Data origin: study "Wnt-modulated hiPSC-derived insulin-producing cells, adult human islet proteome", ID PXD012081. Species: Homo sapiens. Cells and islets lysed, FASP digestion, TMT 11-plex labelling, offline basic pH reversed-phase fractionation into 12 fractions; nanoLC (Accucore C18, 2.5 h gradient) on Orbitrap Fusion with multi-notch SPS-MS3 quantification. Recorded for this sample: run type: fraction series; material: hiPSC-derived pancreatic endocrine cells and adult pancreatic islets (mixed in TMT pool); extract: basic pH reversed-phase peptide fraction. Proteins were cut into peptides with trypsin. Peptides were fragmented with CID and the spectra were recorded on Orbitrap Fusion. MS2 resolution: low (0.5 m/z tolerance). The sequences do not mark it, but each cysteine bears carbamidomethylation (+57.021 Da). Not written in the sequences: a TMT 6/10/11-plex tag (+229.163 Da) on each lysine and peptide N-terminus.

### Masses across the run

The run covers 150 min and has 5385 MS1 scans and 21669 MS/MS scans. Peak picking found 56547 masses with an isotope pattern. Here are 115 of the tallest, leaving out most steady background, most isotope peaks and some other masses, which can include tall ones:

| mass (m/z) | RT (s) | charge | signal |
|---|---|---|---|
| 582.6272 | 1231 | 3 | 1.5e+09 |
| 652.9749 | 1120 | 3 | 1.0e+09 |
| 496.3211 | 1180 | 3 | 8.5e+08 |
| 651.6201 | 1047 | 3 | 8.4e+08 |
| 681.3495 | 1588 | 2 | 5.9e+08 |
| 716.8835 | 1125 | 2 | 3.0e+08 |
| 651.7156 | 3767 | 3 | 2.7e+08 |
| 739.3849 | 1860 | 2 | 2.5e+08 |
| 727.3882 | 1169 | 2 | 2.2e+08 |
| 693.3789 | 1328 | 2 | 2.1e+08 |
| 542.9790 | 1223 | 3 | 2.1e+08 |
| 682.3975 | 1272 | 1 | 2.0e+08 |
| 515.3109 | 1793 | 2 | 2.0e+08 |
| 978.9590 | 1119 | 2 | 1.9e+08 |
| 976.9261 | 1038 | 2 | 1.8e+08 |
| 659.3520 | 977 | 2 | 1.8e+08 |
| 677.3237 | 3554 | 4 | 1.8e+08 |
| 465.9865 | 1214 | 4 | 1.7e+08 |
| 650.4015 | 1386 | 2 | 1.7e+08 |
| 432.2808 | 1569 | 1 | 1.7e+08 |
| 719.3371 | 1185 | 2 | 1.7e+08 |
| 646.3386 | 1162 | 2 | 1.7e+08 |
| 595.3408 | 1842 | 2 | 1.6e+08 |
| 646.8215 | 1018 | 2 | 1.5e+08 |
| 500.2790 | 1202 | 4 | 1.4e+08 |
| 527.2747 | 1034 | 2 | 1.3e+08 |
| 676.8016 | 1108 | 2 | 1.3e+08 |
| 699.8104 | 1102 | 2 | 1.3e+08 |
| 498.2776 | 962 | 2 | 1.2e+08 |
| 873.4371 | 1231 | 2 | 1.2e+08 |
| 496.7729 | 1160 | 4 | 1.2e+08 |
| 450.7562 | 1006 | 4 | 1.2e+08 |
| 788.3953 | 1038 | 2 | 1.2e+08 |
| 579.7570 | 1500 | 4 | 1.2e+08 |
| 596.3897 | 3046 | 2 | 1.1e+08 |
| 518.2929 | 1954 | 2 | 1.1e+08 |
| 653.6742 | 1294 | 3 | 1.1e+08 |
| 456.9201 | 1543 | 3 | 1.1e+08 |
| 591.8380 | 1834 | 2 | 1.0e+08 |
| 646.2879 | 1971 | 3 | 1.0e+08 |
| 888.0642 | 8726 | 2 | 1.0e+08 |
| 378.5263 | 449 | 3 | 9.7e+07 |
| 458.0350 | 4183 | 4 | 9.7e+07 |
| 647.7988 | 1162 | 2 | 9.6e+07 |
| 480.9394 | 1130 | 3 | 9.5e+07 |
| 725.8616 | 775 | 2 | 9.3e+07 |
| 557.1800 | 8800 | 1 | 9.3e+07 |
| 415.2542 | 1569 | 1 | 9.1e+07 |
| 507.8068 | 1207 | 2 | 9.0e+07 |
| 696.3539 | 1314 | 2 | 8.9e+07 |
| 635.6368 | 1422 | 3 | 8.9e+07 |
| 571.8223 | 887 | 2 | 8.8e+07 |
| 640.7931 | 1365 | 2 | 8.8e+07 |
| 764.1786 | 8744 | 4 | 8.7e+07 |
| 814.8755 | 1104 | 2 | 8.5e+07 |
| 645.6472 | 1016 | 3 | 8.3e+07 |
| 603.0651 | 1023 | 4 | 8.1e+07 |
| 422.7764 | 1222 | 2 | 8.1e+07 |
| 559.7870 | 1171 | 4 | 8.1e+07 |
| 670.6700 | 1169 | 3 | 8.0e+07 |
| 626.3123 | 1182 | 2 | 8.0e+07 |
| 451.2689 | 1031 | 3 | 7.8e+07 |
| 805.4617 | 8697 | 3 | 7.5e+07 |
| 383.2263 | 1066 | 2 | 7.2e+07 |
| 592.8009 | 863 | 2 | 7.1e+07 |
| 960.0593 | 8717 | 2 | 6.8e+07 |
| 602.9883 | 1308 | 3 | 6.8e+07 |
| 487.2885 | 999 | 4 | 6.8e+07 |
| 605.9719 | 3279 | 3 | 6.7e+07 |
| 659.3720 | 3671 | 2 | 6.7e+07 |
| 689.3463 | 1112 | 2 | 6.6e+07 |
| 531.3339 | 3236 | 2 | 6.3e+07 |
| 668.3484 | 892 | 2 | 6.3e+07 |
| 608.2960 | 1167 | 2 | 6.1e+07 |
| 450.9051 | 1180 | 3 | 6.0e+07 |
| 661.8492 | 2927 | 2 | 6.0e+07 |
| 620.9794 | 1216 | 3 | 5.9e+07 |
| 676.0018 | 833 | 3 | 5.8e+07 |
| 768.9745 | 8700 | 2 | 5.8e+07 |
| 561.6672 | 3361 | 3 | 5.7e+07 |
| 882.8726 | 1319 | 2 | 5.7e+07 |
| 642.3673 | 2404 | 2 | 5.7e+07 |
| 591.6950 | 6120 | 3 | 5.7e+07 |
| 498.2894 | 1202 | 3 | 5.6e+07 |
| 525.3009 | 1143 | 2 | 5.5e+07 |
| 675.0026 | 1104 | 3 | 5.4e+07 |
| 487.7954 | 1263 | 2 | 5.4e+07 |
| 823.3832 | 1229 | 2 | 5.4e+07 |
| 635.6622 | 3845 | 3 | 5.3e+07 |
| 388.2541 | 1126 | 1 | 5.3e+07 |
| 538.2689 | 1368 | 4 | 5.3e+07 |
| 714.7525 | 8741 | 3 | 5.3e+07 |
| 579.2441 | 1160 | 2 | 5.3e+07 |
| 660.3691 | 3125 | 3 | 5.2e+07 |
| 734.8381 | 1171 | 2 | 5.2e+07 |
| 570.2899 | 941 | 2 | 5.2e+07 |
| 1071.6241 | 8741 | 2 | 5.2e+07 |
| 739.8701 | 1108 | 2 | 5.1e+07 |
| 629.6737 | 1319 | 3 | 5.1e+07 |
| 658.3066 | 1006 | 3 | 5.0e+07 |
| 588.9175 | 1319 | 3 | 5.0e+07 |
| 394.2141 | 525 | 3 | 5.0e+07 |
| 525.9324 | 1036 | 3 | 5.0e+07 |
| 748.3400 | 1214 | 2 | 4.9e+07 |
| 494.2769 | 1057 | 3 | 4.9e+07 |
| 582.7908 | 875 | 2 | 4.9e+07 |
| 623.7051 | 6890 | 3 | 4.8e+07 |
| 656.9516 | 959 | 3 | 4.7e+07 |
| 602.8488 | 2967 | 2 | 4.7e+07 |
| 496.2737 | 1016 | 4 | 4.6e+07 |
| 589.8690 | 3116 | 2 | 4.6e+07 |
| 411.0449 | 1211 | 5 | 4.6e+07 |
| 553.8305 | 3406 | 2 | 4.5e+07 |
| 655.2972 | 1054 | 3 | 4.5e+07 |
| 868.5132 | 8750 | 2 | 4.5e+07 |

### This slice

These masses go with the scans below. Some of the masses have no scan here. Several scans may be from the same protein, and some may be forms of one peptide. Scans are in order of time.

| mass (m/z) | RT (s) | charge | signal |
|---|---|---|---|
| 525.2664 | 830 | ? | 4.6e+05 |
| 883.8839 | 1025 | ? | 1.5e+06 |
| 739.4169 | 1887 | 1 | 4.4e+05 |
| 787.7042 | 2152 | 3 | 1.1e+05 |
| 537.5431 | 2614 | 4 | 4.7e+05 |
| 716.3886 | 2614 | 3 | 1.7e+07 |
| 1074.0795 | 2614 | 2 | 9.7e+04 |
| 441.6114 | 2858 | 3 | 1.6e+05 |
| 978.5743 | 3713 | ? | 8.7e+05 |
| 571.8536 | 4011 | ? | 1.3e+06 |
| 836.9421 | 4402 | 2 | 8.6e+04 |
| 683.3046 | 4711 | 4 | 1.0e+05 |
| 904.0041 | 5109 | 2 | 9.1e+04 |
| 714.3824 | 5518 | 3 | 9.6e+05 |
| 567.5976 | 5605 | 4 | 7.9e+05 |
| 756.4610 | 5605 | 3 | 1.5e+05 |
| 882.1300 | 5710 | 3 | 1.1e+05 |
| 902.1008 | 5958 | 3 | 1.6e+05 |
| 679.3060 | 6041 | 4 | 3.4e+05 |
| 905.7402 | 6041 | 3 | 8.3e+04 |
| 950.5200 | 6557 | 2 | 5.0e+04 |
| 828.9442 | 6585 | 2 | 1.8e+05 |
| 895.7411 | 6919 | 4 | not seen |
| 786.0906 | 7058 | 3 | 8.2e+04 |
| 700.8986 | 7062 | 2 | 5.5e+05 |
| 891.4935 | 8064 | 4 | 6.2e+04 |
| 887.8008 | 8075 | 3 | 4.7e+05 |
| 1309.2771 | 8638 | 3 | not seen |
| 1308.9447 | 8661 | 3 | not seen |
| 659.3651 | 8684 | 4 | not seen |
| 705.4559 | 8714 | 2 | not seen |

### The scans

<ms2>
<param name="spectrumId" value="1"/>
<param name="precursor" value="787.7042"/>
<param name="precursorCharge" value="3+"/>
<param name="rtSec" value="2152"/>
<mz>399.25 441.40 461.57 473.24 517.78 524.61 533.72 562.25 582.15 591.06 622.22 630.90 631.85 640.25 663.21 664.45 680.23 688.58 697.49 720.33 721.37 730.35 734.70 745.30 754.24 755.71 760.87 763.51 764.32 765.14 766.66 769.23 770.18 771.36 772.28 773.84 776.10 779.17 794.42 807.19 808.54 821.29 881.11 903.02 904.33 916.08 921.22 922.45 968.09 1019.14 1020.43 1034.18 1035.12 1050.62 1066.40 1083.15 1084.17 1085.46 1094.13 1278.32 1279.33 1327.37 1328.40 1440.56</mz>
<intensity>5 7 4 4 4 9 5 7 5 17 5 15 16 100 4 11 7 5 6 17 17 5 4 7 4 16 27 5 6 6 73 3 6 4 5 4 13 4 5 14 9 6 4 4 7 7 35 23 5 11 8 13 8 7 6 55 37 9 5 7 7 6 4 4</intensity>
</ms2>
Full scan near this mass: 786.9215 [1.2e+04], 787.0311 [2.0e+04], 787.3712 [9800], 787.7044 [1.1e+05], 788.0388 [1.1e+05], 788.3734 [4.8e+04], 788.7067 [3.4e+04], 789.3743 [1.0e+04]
Fragment ions:
640.25	y11²⁺
1083.15	b8
1084.17	b8 isotope
921.22	y8
591.06	y10²⁺ or b9²⁺
630.90	y11-H2O²⁺ or y11-NH3²⁺
807.19	y7
776.10	b5-H2O
1034.18	y9
664.45	b10²⁺
1085.46	b18-NH3²⁺ or b18-H2O²⁺
1035.12	y9 isotope
1278.32	y11
1279.33	y11 isotope
680.23	b4
1327.37	b10
821.29	b13²⁺
663.21	y5
517.78	y9²⁺
881.11	b6
1440.56	b11
1328.40	b10 isotope
Peptide call: TM[Oxidation]TTNSSDPFLNSGTYHSR
How sure: confident
Protein: Transcriptional coactivator YAP1 (YAP1, P46937)

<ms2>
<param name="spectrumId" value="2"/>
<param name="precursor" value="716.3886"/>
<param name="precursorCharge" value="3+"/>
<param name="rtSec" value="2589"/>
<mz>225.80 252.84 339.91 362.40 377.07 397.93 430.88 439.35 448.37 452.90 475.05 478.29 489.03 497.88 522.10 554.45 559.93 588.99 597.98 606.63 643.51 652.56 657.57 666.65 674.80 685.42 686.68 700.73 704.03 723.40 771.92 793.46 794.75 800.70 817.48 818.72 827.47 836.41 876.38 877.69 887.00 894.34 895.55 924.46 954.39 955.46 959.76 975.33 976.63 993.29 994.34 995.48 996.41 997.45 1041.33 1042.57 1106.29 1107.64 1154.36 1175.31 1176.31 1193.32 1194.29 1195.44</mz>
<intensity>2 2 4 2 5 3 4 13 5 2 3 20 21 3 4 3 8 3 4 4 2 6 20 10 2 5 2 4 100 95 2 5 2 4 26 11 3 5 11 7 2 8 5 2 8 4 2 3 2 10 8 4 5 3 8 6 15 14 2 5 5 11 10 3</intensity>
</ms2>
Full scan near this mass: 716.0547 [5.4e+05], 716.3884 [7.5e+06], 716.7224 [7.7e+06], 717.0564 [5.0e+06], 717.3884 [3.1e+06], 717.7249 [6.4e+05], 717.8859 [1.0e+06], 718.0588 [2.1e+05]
Fragment ions:
704.03	b5-H2O or y11-H2O²⁺
817.48	y5
1106.29	b9
1193.32	b10
876.38	b7-H2O
993.29	b8
1194.29	b10 isotope
1041.33	y7
894.34	b7
954.39	y6
994.34	b8 isotope
955.46	y6 isotope
975.33	b8-H2O
1154.36	y8
794.75	y12²⁺
Peptide call: ASGNYATVISHNPETK
How sure: confident
Protein: Large ribosomal subunit protein uL2 (RPL8, P62917)

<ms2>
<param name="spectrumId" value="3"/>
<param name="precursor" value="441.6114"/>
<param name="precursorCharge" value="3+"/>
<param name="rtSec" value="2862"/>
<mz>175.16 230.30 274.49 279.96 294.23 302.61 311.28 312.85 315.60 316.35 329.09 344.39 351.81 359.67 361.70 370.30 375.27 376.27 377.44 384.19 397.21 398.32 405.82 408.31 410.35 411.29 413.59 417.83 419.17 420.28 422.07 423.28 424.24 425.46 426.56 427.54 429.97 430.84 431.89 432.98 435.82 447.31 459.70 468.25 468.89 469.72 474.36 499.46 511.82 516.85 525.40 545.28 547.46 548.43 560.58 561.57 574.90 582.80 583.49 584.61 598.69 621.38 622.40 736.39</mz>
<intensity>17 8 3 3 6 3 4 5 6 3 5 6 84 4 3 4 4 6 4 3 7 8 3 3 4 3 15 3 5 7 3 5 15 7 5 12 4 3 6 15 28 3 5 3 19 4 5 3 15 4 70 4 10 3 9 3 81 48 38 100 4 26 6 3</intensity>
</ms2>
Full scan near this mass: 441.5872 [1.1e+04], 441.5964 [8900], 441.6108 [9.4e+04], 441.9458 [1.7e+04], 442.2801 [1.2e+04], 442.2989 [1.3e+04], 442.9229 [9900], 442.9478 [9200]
Fragment ions:
351.81	b2²⁺
574.90	b6²⁺
525.40	b5²⁺
435.82	parent-H2O³⁺
621.38	y5
468.89	b4²⁺
175.16	y1
622.40	y5 isotope
474.36	y4
736.39	y6
Peptide call: KDFSLVR
How sure: confident
Protein: Zinc finger MYM-type protein 4 (ZMYM4, Q5VZL5)

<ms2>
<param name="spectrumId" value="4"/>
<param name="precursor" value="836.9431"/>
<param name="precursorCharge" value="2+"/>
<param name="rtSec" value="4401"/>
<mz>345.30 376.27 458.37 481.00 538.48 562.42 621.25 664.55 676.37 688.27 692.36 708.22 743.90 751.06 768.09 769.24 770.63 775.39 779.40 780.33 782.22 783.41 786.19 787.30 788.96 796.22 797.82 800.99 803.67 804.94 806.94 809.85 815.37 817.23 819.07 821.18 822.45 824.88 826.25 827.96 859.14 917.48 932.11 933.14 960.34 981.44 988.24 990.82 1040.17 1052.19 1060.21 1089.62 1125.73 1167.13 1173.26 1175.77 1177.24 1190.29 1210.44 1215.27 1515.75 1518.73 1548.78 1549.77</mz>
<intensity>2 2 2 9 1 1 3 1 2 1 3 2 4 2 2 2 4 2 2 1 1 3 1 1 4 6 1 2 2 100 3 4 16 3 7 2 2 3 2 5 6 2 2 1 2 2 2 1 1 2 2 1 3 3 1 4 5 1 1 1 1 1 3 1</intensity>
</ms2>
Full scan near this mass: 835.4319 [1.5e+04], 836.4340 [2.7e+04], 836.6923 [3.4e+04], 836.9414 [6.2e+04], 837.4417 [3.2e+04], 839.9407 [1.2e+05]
Fragment ions:
827.96	parent-H2O²⁺
621.25	b3
692.36	b4
Peptide call: DLYAM[Oxidation]SANWK
How sure: fairly confident
Protein: Beta-1,3-galactosyl-O-glycosyl-glycoprotein beta-1,6-N-acetylglucosaminyltransferase (GCNT1, Q02742)

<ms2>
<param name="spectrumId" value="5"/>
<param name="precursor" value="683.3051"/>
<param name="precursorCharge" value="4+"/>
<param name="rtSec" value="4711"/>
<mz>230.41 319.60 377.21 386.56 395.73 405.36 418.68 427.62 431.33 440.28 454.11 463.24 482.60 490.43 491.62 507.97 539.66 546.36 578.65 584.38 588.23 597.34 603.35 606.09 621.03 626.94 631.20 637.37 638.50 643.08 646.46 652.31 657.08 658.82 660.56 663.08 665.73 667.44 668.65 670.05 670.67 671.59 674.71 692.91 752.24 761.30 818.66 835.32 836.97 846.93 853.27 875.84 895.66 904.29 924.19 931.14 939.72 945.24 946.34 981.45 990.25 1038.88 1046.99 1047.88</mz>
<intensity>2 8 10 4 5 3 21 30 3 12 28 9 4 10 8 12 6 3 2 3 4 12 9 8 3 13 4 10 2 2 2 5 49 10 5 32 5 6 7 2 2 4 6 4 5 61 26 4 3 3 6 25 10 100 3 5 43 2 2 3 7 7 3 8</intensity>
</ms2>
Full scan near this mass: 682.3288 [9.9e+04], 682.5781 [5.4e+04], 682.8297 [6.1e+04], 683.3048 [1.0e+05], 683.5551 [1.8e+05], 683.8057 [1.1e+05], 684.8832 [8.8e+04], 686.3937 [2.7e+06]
Fragment ions:
904.29	y14²⁺
761.30	y11²⁺
939.72	y15²⁺
427.62	y6²⁺ or b5²⁺
818.66	y12²⁺
875.84	y13²⁺
626.94	y15³⁺
507.97	y11³⁺
490.43	b2
377.21	b1
637.37	b3
603.35	y14³⁺
981.45	b7
638.50	b3 isotope
Peptide call: M[Oxidation]IM[Oxidation]DTAGNDPYCFVEFHEHR
How sure: confident
Protein: Cytotoxic granule associated RNA binding protein TIA1 (TIA1, P31483)

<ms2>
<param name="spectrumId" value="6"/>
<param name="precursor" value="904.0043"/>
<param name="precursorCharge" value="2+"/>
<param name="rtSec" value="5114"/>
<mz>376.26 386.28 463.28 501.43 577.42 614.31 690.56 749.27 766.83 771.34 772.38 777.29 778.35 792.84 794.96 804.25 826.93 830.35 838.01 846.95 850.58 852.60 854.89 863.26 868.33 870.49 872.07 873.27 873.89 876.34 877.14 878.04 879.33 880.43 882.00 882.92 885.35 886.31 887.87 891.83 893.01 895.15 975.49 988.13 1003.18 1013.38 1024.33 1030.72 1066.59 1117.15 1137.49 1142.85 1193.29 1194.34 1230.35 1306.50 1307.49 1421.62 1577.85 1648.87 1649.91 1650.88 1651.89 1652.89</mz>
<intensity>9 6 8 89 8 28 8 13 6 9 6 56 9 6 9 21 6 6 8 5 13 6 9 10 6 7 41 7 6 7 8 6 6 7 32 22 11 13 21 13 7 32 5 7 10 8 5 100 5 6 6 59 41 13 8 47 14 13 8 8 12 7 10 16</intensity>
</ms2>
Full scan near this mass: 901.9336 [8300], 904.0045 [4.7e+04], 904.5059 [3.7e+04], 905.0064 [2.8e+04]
Fragment ions:
1030.72	y7
501.43	b3
777.29	b5
1306.50	y9
1193.29	y8
895.15	parent-H2O²⁺
614.31	b4
804.25	y5
1307.49	y9 isotope
749.27	a5
1421.62	y10
1194.34	y8 isotope
1003.18	b7
376.26	y1
778.35	b5 isotope
577.42	y3
463.28	y2
1230.35	b9
1013.38	y7-NH3
386.28	b2
975.49	a7
Peptide call: GVDIYPENLNSK
How sure: confident
Protein: Synaptotagmin-4 (SYT4, Q9H2B2)

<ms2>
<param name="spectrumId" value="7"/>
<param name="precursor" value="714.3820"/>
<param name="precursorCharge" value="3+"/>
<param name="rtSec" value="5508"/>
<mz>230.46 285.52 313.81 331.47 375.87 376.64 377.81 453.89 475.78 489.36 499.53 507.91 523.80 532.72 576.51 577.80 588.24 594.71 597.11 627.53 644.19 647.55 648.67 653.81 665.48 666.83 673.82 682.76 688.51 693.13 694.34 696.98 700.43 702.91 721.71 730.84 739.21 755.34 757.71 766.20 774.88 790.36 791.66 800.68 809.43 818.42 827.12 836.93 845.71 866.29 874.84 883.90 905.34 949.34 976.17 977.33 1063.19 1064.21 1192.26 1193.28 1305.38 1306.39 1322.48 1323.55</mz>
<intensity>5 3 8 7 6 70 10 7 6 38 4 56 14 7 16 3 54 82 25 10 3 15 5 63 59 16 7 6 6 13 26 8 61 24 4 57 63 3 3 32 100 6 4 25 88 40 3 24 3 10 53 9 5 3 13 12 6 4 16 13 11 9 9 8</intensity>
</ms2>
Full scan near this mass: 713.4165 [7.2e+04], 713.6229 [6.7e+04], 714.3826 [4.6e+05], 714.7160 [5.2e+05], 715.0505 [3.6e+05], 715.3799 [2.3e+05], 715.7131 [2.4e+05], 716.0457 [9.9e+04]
Fragment ions: no assignments
Peptide call: no reliable match

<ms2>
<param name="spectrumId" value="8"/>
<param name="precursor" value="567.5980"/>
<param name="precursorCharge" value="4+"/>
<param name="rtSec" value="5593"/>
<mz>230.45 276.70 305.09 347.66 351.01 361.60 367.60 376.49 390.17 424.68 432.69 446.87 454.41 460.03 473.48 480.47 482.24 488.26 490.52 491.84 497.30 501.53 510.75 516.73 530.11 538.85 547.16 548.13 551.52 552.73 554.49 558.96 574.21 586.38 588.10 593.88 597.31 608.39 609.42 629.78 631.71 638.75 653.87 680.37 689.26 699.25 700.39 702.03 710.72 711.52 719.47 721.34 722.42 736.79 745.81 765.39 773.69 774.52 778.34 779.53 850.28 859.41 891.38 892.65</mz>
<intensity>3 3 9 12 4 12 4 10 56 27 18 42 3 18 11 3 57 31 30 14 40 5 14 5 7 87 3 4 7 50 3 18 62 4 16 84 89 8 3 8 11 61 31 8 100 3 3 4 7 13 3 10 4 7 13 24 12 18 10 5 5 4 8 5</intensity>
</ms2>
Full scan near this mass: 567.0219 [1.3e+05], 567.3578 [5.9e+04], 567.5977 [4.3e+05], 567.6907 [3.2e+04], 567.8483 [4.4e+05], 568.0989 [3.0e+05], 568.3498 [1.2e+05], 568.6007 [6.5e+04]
Fragment ions:
689.26	y8²⁺
597.31	b10²⁺
638.75	y7²⁺
390.17	b6²⁺
497.30	b8²⁺ or y9³⁺
653.87	b11²⁺
490.52	y2
745.81	y9²⁺
361.60	b5²⁺
631.71	b14³⁺
778.34	b6
721.34	b5
376.49	y1
305.09	b4²⁺
891.38	b7
608.39	b4
551.52	b3
779.53	b6 isotope
722.42	b5 isotope
609.42	b4 isotope
480.47	b2
Peptide call: HLAGLGLTEAIDKNK
How sure: confident
Protein: Serpin H1 (SERPINH1, P50454)

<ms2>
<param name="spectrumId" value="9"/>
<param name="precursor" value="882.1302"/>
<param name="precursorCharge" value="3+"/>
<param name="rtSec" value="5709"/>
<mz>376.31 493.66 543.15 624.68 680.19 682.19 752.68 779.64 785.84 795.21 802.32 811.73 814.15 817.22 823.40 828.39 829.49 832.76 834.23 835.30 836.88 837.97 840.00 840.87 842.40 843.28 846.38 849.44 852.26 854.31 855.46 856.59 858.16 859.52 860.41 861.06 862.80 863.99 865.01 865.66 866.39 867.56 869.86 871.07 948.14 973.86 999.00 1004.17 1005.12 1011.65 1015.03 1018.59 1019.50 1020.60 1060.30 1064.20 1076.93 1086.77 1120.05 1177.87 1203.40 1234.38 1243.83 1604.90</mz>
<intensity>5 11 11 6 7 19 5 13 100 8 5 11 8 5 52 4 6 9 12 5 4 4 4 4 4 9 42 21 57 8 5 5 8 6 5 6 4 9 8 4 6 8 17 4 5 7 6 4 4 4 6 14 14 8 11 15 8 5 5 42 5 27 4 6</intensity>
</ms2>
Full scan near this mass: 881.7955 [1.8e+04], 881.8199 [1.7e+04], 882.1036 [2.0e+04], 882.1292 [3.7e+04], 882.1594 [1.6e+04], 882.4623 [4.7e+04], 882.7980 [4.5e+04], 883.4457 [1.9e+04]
Fragment ions: no assignments
Peptide call: unassigned

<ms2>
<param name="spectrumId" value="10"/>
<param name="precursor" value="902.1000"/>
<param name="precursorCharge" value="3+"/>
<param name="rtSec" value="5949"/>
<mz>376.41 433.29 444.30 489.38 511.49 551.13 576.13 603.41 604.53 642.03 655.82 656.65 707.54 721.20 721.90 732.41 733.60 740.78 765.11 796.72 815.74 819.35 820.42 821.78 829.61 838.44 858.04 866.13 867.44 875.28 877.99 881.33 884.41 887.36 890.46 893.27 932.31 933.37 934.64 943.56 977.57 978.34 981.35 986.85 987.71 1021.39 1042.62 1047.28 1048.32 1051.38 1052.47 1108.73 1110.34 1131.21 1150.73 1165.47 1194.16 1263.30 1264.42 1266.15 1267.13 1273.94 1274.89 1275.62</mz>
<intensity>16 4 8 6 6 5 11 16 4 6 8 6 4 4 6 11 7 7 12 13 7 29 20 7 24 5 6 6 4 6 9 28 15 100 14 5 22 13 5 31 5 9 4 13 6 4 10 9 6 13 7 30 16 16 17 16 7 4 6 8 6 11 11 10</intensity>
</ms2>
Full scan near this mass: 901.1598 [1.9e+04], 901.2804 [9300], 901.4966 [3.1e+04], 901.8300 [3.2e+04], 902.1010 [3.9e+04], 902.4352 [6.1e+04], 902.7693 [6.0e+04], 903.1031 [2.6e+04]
Fragment ions:
887.36	b12²⁺
943.56	b13²⁺
1108.73	b16²⁺
819.35	y5
829.61	b11²⁺
932.31	y6
820.42	y5 isotope
1150.73	b7
376.41	y1
1165.47	b17²⁺
1131.21	y16²⁺
603.41	y3
1051.38	b15²⁺
986.85	b14²⁺
933.37	y6 isotope
765.11	b10²⁺
576.13	b7²⁺
732.41	y4
1042.62	b15-H2O²⁺
877.99	b12-H2O²⁺
444.30	b2
655.82	b8²⁺
489.38	y2
511.49	b6²⁺
604.53	y3 isotope
1021.39	b6
Peptide call: VDREYEECMSEDLSENIK
How sure: confident
Protein: Kinetochore protein NDC80 homolog (NDC80, O14777)

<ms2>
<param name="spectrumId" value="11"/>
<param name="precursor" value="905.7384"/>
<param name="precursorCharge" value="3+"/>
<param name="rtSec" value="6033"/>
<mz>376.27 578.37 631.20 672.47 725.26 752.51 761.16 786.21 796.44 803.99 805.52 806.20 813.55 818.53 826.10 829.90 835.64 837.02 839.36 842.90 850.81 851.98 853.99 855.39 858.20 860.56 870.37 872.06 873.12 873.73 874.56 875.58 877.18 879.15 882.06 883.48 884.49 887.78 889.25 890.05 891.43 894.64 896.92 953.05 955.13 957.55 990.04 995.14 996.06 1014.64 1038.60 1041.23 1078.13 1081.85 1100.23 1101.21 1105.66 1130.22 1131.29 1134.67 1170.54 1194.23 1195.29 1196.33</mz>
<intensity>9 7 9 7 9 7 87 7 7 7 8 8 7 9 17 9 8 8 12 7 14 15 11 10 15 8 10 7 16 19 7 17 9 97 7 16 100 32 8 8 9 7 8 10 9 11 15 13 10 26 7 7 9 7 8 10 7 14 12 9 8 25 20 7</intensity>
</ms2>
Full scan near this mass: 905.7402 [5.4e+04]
Fragment ions:
761.16	y11²⁺
875.58	y13²⁺
990.04	y16²⁺
818.53	y12²⁺
725.26	y5
578.37	y4
1038.60	y17-H2O²⁺
Peptide call: M[Oxidation]IMDTAGNDPYCFVEFHEHR isolated at M+1
How sure: tentative
Other candidates: MIM[Oxidation]DTAGNDPYCFVEFHEHR isolated at M+1 (tentative)
Protein: Cytotoxic granule associated RNA binding protein TIA1 (TIA1, P31483)

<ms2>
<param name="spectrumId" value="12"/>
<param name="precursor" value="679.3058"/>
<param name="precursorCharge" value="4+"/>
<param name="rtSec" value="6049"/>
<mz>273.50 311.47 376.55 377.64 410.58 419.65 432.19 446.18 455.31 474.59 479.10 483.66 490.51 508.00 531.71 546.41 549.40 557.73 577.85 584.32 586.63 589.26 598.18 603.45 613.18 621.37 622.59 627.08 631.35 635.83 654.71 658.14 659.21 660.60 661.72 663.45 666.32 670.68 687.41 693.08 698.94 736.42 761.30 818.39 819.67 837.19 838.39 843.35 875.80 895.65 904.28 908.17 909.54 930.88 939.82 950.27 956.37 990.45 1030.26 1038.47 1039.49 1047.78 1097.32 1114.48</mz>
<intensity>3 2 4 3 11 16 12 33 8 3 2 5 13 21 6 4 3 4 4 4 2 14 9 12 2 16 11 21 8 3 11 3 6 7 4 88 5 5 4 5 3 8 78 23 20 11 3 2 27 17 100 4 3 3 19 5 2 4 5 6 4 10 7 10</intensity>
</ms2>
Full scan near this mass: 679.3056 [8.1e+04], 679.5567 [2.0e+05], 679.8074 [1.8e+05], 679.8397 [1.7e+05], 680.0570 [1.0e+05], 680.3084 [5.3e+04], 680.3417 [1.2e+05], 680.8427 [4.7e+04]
Against scan 5, this peptide measures about 16.00 Da lighter. Shared peaks include scan 5's b2, y11²⁺, y11³⁺, y12²⁺, y13²⁺, y14²⁺, y15²⁺ and y15³⁺. Shifted by that mass: scan 5's b3 to 621.37.
Fragment ions:
904.28	y14²⁺
761.30	y11²⁺
875.80	y13²⁺
818.39	y12²⁺
508.00	y11³⁺
627.08	y15³⁺
939.82	y15²⁺
621.37	b3
490.51	b2
1047.78	y17²⁺
736.42	b4
Peptide call: M[Oxidation]IMDTAGNDPYCFVEFHEHR
How sure: leaning
Other candidates: MIM[Oxidation]DTAGNDPYCFVEFHEHR (doubtful)
Protein: Cytotoxic granule associated RNA binding protein TIA1 (TIA1, P31483)

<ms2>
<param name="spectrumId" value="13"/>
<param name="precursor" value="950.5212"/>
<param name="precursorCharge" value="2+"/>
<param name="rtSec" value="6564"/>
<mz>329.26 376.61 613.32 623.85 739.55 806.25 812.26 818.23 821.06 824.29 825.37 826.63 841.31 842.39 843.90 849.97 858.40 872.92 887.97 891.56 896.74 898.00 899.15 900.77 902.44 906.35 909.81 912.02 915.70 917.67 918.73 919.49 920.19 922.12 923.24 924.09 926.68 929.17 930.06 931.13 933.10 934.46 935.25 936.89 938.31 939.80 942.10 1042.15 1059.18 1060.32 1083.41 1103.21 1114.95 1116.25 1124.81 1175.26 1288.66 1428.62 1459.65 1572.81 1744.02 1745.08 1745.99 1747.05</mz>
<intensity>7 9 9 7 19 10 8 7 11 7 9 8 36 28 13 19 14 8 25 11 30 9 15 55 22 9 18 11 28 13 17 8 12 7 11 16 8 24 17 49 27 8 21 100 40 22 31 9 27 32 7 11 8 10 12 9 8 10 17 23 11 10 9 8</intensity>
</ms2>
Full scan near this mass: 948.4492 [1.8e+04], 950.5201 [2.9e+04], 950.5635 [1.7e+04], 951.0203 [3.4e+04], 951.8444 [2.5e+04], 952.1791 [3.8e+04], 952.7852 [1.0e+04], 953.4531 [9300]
Fragment ions:
841.31	b6
613.32	b4
926.68	a7
818.23	y7
329.26	b1
824.29	b6-NH3
Peptide call: VLGNLDLQSEEIQGR
How sure: fairly confident
Protein: Lysine-specific demethylase 6B (KDM6B, O15054)

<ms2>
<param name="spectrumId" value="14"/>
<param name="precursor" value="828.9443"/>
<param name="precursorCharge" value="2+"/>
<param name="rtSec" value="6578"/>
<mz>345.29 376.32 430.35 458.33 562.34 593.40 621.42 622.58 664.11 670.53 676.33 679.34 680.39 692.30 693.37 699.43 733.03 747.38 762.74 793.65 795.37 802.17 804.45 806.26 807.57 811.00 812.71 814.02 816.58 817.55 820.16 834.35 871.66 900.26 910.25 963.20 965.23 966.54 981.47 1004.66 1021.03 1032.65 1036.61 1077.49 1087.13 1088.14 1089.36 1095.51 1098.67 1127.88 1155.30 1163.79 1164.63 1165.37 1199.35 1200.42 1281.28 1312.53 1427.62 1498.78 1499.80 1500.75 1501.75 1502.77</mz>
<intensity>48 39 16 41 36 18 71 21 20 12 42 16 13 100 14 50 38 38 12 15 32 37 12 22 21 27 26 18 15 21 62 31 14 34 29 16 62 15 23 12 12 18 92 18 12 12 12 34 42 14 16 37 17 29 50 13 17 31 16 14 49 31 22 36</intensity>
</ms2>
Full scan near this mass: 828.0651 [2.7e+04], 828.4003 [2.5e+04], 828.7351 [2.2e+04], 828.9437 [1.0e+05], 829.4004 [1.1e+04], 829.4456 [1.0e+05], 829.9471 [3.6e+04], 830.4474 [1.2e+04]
Fragment ions:
692.30	b4
1036.61	y7
621.42	b3
965.23	y6
820.16	parent-H2O²⁺
1199.35	y8
345.29	b1
676.33	y3
458.33	b2
376.32	y1
747.38	y4
562.34	y2
1095.51	b8
834.35	y5
1312.53	y9
910.25	b6
981.47	b7
622.58	b3 isotope
1077.49	b8-H2O
593.40	a3
430.35	a2
693.37	b4 isotope
1200.42	y8 isotope
Peptide call: DLYAMSANWK
How sure: confident
Protein: Beta-1,3-galactosyl-O-glycosyl-glycoprotein beta-1,6-N-acetylglucosaminyltransferase (GCNT1, Q02742)

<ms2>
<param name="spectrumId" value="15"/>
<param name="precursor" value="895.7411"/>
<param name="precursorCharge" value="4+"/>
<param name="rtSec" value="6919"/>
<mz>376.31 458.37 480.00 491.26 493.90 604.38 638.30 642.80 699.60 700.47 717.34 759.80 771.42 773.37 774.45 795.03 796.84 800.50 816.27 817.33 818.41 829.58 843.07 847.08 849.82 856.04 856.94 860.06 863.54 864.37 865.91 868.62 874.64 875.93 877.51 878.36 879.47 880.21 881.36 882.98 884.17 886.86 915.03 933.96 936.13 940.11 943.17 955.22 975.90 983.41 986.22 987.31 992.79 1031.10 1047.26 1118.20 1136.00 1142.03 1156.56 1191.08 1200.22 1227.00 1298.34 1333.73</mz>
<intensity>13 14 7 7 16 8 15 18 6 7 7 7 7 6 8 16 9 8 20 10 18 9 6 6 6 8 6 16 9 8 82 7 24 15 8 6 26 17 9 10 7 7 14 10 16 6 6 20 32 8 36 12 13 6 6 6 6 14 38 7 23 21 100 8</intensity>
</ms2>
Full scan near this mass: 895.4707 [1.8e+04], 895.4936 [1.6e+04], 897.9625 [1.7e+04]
Fragment ions:
874.64	y19³⁺
1227.00	b15²⁺
818.41	b15³⁺
936.13	b18³⁺ or y13-H2O²⁺
376.31	y1
992.79	b20³⁺
829.58	b3
774.45	y5
604.38	y3
1191.08	b14²⁺
491.26	y2
480.00	b4²⁺
717.34	y4
Peptide call: IKEEPLDDEYDKAM[Oxidation]APQQGLLDK isolated at M+1
How sure: leaning
Other candidates: IKEEP[Oxidation]LDDEYDKAMAPQQGLLDK isolated at M+1 (doubtful)
Protein: Zinc finger MYM-type protein 4 (ZMYM4, Q5VZL5)

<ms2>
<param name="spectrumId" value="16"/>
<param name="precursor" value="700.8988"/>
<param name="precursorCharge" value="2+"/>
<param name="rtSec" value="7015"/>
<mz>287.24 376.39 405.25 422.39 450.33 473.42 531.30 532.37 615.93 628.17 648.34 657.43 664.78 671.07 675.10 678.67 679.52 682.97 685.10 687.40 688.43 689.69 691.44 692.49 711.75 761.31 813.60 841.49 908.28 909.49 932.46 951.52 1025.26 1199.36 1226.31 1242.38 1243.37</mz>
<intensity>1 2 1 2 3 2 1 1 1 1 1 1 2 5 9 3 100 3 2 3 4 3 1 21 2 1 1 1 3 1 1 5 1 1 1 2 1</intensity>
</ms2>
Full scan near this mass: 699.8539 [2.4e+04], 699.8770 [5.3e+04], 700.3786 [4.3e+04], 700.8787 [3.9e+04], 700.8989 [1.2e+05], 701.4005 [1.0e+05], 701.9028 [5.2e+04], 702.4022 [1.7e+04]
Fragment ions: no assignments
Peptide call: no peptide assigned

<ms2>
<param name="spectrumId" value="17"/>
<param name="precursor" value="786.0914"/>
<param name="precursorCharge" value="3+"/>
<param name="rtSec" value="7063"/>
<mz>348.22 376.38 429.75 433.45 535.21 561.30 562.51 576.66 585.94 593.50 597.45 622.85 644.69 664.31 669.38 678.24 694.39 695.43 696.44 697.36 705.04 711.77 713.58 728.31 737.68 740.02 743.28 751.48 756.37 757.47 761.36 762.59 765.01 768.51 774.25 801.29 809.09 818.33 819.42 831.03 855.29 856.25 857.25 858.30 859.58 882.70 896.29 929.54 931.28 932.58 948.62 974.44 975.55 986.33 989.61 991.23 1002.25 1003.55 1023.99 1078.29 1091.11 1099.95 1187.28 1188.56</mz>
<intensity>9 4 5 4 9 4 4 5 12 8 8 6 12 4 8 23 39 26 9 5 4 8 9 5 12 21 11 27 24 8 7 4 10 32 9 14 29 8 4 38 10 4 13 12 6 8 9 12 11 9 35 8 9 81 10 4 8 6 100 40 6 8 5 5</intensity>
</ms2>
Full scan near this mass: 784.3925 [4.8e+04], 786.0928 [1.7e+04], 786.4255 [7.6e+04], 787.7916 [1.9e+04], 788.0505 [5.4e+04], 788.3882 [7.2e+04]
Fragment ions:
751.48	b12²⁺
756.37	y4
678.24	b11²⁺
801.29	b13²⁺ or b6-NH3
644.69	y9²⁺
931.28	b7
743.28	b5-H2O
855.29	y5
713.58	y10²⁺
535.21	b8²⁺
882.70	b14²⁺
757.47	y4 isotope
818.33	b6
1002.25	y6
761.36	b5
561.30	b3
819.42	b6 isotope
856.25	y5 isotope
Peptide call: FIAAEGIHTGQFVYCGK
How sure: confident
Protein: Large ribosomal subunit protein uL2 (RPL8, P62917)

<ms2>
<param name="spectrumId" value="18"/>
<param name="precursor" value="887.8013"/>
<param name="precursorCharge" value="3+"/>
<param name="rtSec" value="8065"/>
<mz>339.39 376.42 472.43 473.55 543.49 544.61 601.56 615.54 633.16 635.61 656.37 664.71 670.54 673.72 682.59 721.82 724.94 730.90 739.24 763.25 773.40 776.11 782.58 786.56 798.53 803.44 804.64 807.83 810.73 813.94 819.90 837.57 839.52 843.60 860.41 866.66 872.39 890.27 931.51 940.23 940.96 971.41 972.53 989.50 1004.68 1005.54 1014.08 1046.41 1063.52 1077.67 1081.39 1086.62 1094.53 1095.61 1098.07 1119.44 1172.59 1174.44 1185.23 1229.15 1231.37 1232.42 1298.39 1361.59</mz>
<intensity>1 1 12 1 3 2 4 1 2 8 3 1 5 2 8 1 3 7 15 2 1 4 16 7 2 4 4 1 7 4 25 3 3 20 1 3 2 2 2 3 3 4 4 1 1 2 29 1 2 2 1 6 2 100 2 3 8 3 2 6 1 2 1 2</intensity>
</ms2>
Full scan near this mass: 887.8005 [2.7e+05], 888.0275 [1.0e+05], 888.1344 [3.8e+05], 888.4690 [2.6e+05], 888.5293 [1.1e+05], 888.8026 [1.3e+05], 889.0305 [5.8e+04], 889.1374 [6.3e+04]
Fragment ions:
1095.61	b16²⁺
1014.08	b15²⁺
782.58	y7
739.24	b9²⁺
472.43	y5
682.59	b8²⁺
635.61	y6
940.96	b14²⁺
839.52	b12²⁺
473.55	y5 isotope
Peptide call: KDLYANTVLSGGTTM[Oxidation]YPGIAD
How sure: confident
Protein: Actin, cytoplasmic 1 (ACTB, P60709) (or a close relative)

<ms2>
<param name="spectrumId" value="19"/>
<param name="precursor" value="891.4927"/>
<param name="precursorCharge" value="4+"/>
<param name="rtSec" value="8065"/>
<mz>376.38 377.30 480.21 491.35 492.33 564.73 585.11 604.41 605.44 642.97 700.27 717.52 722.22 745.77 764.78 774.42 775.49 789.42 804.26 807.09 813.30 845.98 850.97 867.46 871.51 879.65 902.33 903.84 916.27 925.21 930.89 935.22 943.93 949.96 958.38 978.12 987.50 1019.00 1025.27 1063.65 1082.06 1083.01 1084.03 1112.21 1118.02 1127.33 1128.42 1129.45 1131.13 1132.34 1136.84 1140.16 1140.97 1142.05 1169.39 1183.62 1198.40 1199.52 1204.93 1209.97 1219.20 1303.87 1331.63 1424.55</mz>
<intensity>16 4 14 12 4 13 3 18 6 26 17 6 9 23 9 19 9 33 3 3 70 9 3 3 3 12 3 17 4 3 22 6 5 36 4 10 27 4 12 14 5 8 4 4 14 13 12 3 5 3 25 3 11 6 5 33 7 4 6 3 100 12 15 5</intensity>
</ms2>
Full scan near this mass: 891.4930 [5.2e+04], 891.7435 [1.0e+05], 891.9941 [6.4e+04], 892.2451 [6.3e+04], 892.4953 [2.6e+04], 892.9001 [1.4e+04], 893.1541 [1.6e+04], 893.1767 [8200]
Fragment ions:
949.96	b19³⁺
789.42	b14³⁺
1183.62	b14²⁺
987.50	b20³⁺
745.77	b13³⁺
774.42	y5
604.41	y3
903.84	b11²⁺
376.38	y1
1331.63	b17²⁺
480.21	b4²⁺
1118.02	b13²⁺
491.35	y2
879.65	y12²⁺
1140.97	y16²⁺
775.49	y5 isotope
845.98	b10²⁺
764.78	b9²⁺
1083.01	y15²⁺
717.52	y4
605.44	y3 isotope
1082.06	b12²⁺
377.30	y1 isotope
958.38	b4
492.33	y2 isotope
Peptide call: IKEEPLDDEYDKAMAPQQGLLDK
How sure: confident
Protein: Zinc finger MYM-type protein 4 (ZMYM4, Q5VZL5)

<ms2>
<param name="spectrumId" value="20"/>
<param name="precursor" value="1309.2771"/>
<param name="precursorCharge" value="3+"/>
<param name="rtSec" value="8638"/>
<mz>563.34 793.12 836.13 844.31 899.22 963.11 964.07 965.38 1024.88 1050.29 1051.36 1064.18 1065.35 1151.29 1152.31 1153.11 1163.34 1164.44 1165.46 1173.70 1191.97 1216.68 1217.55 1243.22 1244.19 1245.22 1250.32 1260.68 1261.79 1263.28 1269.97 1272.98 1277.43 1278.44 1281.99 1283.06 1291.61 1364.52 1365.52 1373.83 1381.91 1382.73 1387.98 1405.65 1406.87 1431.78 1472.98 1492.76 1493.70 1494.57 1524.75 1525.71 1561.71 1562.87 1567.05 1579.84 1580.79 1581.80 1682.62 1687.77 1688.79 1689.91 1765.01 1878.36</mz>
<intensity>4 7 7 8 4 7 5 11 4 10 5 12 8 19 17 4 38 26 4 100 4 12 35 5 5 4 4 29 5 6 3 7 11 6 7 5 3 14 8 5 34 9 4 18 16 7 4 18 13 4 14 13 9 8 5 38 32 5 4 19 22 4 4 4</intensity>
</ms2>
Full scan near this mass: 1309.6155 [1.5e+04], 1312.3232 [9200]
Fragment ions:
1173.70	y21²⁺
1163.34	b8
1579.84	b12
1217.55	y22²⁺
1381.91	y25²⁺
1580.79	b12 isotope
1260.68	y23²⁺ or b9-NH3
1164.44	b8 isotope
1688.79	y15 isotope
1687.77	y15
1151.29	y10
1405.65	b10
1492.76	b11
1364.52	y13
1524.75	y14
1493.70	b11 isotope
1525.71	y14 isotope
1064.18	b7
965.38	b6
1277.43	b9
1050.29	y9
1561.71	b12-H2O
1065.35	b7 isotope
844.31	y15²⁺
1365.52	y13 isotope
1562.87	b12-H2O isotope
836.13	b5
1431.78	y26²⁺
793.12	y6
1278.44	b9 isotope
1567.05	b27²⁺
1051.36	y9 isotope
1250.32	y11
563.34	y4
1387.98	b23²⁺
Peptide call: QLSYDEVVNQSSPSN[Deamidated]CTVYCGGVTSGLTEQLM[Oxidation]R
How sure: doubtful
Other candidates: QLSYDEVVN[Deamidated]QSSPSNCTVYCGGVTSGLTEQLM[Oxidation]R (doubtful); Q[Deamidated]LSYDEVVNQSSPSNCTVYCGGVTSGLTEQLM[Oxidation]R (doubtful); QLSYDEVVNQ[Deamidated]SSPSNCTVYCGGVTSGLTEQLM[Oxidation]R (doubtful)
Protein: Cytotoxic granule associated RNA binding protein TIA1 (TIA1, P31483), if the peptide is right

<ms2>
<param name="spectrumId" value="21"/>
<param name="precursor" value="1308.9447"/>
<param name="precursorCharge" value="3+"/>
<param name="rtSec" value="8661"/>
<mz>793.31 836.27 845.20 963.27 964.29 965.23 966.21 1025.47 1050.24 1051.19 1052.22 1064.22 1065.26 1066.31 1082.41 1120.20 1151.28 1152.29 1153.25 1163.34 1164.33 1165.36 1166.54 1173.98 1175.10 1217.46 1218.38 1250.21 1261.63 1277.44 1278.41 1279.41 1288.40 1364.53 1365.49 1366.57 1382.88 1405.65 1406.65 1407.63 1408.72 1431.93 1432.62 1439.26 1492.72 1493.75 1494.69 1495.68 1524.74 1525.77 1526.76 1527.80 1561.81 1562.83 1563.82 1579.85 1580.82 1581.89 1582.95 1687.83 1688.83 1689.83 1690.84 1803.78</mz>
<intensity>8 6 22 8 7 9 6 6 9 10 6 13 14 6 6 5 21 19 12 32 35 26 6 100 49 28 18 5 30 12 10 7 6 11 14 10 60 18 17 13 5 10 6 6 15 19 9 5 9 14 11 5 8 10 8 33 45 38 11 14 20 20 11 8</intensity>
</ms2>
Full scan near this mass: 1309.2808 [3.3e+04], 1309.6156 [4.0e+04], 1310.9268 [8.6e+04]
Fragment ions:
1173.98	y21²⁺
1579.85	b12
1163.34	b8
1217.46	y22²⁺
1405.65	b10
1406.65	b10 isotope
1492.72	b11
1687.83	y15
1277.44	b9
1364.53	y13
1278.41	b9 isotope
1524.74	y14
1050.24	y9
793.31	y6
963.27	y8
1561.81	b12-H2O
836.27	b5
Peptide call: QLSYDEVVNQSSPSNCTVYCGGVTSGLTEQLM[Oxidation]R
How sure: confident
Protein: Cytotoxic granule associated RNA binding protein TIA1 (TIA1, P31483)

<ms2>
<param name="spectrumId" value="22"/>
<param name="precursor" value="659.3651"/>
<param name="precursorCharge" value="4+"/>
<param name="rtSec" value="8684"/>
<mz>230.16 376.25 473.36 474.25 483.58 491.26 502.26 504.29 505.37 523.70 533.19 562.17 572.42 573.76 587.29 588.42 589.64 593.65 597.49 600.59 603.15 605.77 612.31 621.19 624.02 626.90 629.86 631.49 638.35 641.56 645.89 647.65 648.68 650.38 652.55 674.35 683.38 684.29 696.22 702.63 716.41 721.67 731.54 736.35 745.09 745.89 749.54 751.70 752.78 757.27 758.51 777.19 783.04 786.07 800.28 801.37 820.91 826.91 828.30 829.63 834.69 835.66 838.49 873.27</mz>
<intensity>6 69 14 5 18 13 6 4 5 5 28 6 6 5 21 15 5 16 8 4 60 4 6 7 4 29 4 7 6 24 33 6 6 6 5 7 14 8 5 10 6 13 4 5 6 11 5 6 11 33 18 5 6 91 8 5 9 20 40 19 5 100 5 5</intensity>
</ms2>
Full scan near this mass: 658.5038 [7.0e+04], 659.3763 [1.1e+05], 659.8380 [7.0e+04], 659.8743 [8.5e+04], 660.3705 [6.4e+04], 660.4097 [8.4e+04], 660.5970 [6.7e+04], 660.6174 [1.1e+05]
Fragment ions:
835.66	b13²⁺
786.07	b12²⁺
603.15	b14³⁺
828.30	y8
645.89	b16³⁺
757.27	y7
626.90	b15³⁺
587.29	y5
826.91	b13-NH3²⁺ or b13-H2O²⁺
683.38	b17³⁺ or y6-NH3
721.67	b11²⁺
745.89	y20³⁺
820.91	b21³⁺
800.28	b6
801.37	b6 isotope
Peptide call: AVLSAEQLRDEEVHAGLGELLR
How sure: fairly confident
Protein: Serpin H1 (SERPINH1, P50454)

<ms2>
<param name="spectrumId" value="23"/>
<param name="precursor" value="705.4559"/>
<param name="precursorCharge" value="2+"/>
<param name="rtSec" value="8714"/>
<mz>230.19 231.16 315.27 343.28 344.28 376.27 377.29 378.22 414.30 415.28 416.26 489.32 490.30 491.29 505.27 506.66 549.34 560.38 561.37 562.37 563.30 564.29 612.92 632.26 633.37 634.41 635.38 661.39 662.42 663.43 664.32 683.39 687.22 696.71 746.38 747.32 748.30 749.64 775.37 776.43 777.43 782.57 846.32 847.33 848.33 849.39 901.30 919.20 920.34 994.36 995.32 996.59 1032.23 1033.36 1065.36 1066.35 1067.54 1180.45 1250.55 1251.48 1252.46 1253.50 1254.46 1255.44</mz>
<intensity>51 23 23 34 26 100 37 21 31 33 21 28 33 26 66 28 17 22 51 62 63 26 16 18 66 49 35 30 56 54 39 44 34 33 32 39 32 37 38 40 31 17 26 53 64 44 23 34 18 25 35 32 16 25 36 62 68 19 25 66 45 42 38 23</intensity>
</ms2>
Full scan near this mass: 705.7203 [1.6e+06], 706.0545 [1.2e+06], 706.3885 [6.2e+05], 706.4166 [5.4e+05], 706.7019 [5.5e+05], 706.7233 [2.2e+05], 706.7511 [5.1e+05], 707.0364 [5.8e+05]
Fragment ions:
1067.54	y7
561.37	b3
343.28	b1
490.30	b2
696.71	parent-H2O²⁺
315.27	a1
Peptide call: LFAKFGLR
How sure: tentative
Other candidates: LFAVRFAK (doubtful)
Protein: Popeye domain-containing protein 2 (POPDC2, Q9HBU9), if the peptide is right

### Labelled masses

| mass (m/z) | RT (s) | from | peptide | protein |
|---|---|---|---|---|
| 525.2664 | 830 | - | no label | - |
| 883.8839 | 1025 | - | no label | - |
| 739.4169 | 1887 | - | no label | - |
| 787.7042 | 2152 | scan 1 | TM[Oxidation]TTNSSDPFLNSGTYHSR | YAP1 |
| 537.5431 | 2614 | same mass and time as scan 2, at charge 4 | ASGNYATVISHNPETK | RPL8 |
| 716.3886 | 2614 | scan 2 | ASGNYATVISHNPETK | RPL8 |
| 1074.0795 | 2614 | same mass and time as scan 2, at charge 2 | ASGNYATVISHNPETK | RPL8 |
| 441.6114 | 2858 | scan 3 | KDFSLVR | ZMYM4 |
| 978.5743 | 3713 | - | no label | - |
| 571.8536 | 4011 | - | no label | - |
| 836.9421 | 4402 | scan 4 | DLYAM[Oxidation]SANWK | GCNT1 |
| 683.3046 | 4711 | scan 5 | M[Oxidation]IM[Oxidation]DTAGNDPYCFVEFHEHR | TIA1 |
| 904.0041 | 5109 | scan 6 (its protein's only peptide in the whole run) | GVDIYPENLNSK | SYT4 (rests on one peptide) |
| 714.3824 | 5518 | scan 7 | no label | - |
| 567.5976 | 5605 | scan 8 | HLAGLGLTEAIDKNK | SERPINH1 |
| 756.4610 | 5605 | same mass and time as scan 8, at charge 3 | HLAGLGLTEAIDKNK | SERPINH1 |
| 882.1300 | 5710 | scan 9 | no label | - |
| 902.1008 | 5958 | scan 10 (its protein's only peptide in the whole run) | VDREYEECMSEDLSENIK | NDC80 (rests on one peptide) |
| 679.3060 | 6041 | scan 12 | M[Oxidation]IMDTAGNDPYCFVEFHEHR (site uncertain) | TIA1 |
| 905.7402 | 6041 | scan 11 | M[Oxidation]IMDTAGNDPYCFVEFHEHR isolated at M+1 (site uncertain) | TIA1 |
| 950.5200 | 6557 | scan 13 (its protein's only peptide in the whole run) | VLGNLDLQSEEIQGR | KDM6B (rests on one peptide) |
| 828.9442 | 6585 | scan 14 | DLYAMSANWK | GCNT1 |
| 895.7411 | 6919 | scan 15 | IKEEPLDDEYDKAM[Oxidation]APQQGLLDK isolated at M+1 (site uncertain) | ZMYM4 |
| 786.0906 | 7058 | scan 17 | FIAAEGIHTGQFVYCGK | RPL8 |
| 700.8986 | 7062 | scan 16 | no label | - |
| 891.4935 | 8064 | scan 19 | IKEEPLDDEYDKAMAPQQGLLDK | ZMYM4 |
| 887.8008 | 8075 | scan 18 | KDLYANTVLSGGTTM[Oxidation]YPGIAD | ACTB (or a close relative) |
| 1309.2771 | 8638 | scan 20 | QLSYDEVVNQSSPSN[Deamidated]CTVYCGGVTSGLTEQLM[Oxidation]R (only a guess) | TIA1, if the peptide is right |
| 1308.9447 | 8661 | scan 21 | QLSYDEVVNQSSPSNCTVYCGGVTSGLTEQLM[Oxidation]R | TIA1 |
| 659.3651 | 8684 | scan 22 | AVLSAEQLRDEEVHAGLGELLR | SERPINH1 |
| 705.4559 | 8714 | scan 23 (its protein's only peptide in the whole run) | LFAKFGLR (only a guess) | POPDC2, if the peptide is right (rests on one peptide) |

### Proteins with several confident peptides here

- Scans 2 and 17: 2 peptides of Large ribosomal subunit protein uL2 (RPL8, P62917). These scans cover residues 76-92 and 129-144 of its 257 residues.
- Scans 3, 15 and 19: 2 peptides of Zinc finger MYM-type protein 4 (ZMYM4, Q5VZL5). These scans cover residues 153-159 and 249-271 of its 1548 residues.
- Scans 5, 11, 12 and 21: 2 peptides of Cytotoxic granule associated RNA binding protein TIA1 (TIA1, P31483). These scans cover residues 38-57 and 199-231 of its 386 residues. Scan 20 may belong here too.
- Scans 8 and 22: 2 peptides of Serpin H1 (SERPINH1, P50454). These scans cover residues 95-116 and 320-334 of its 418 residues.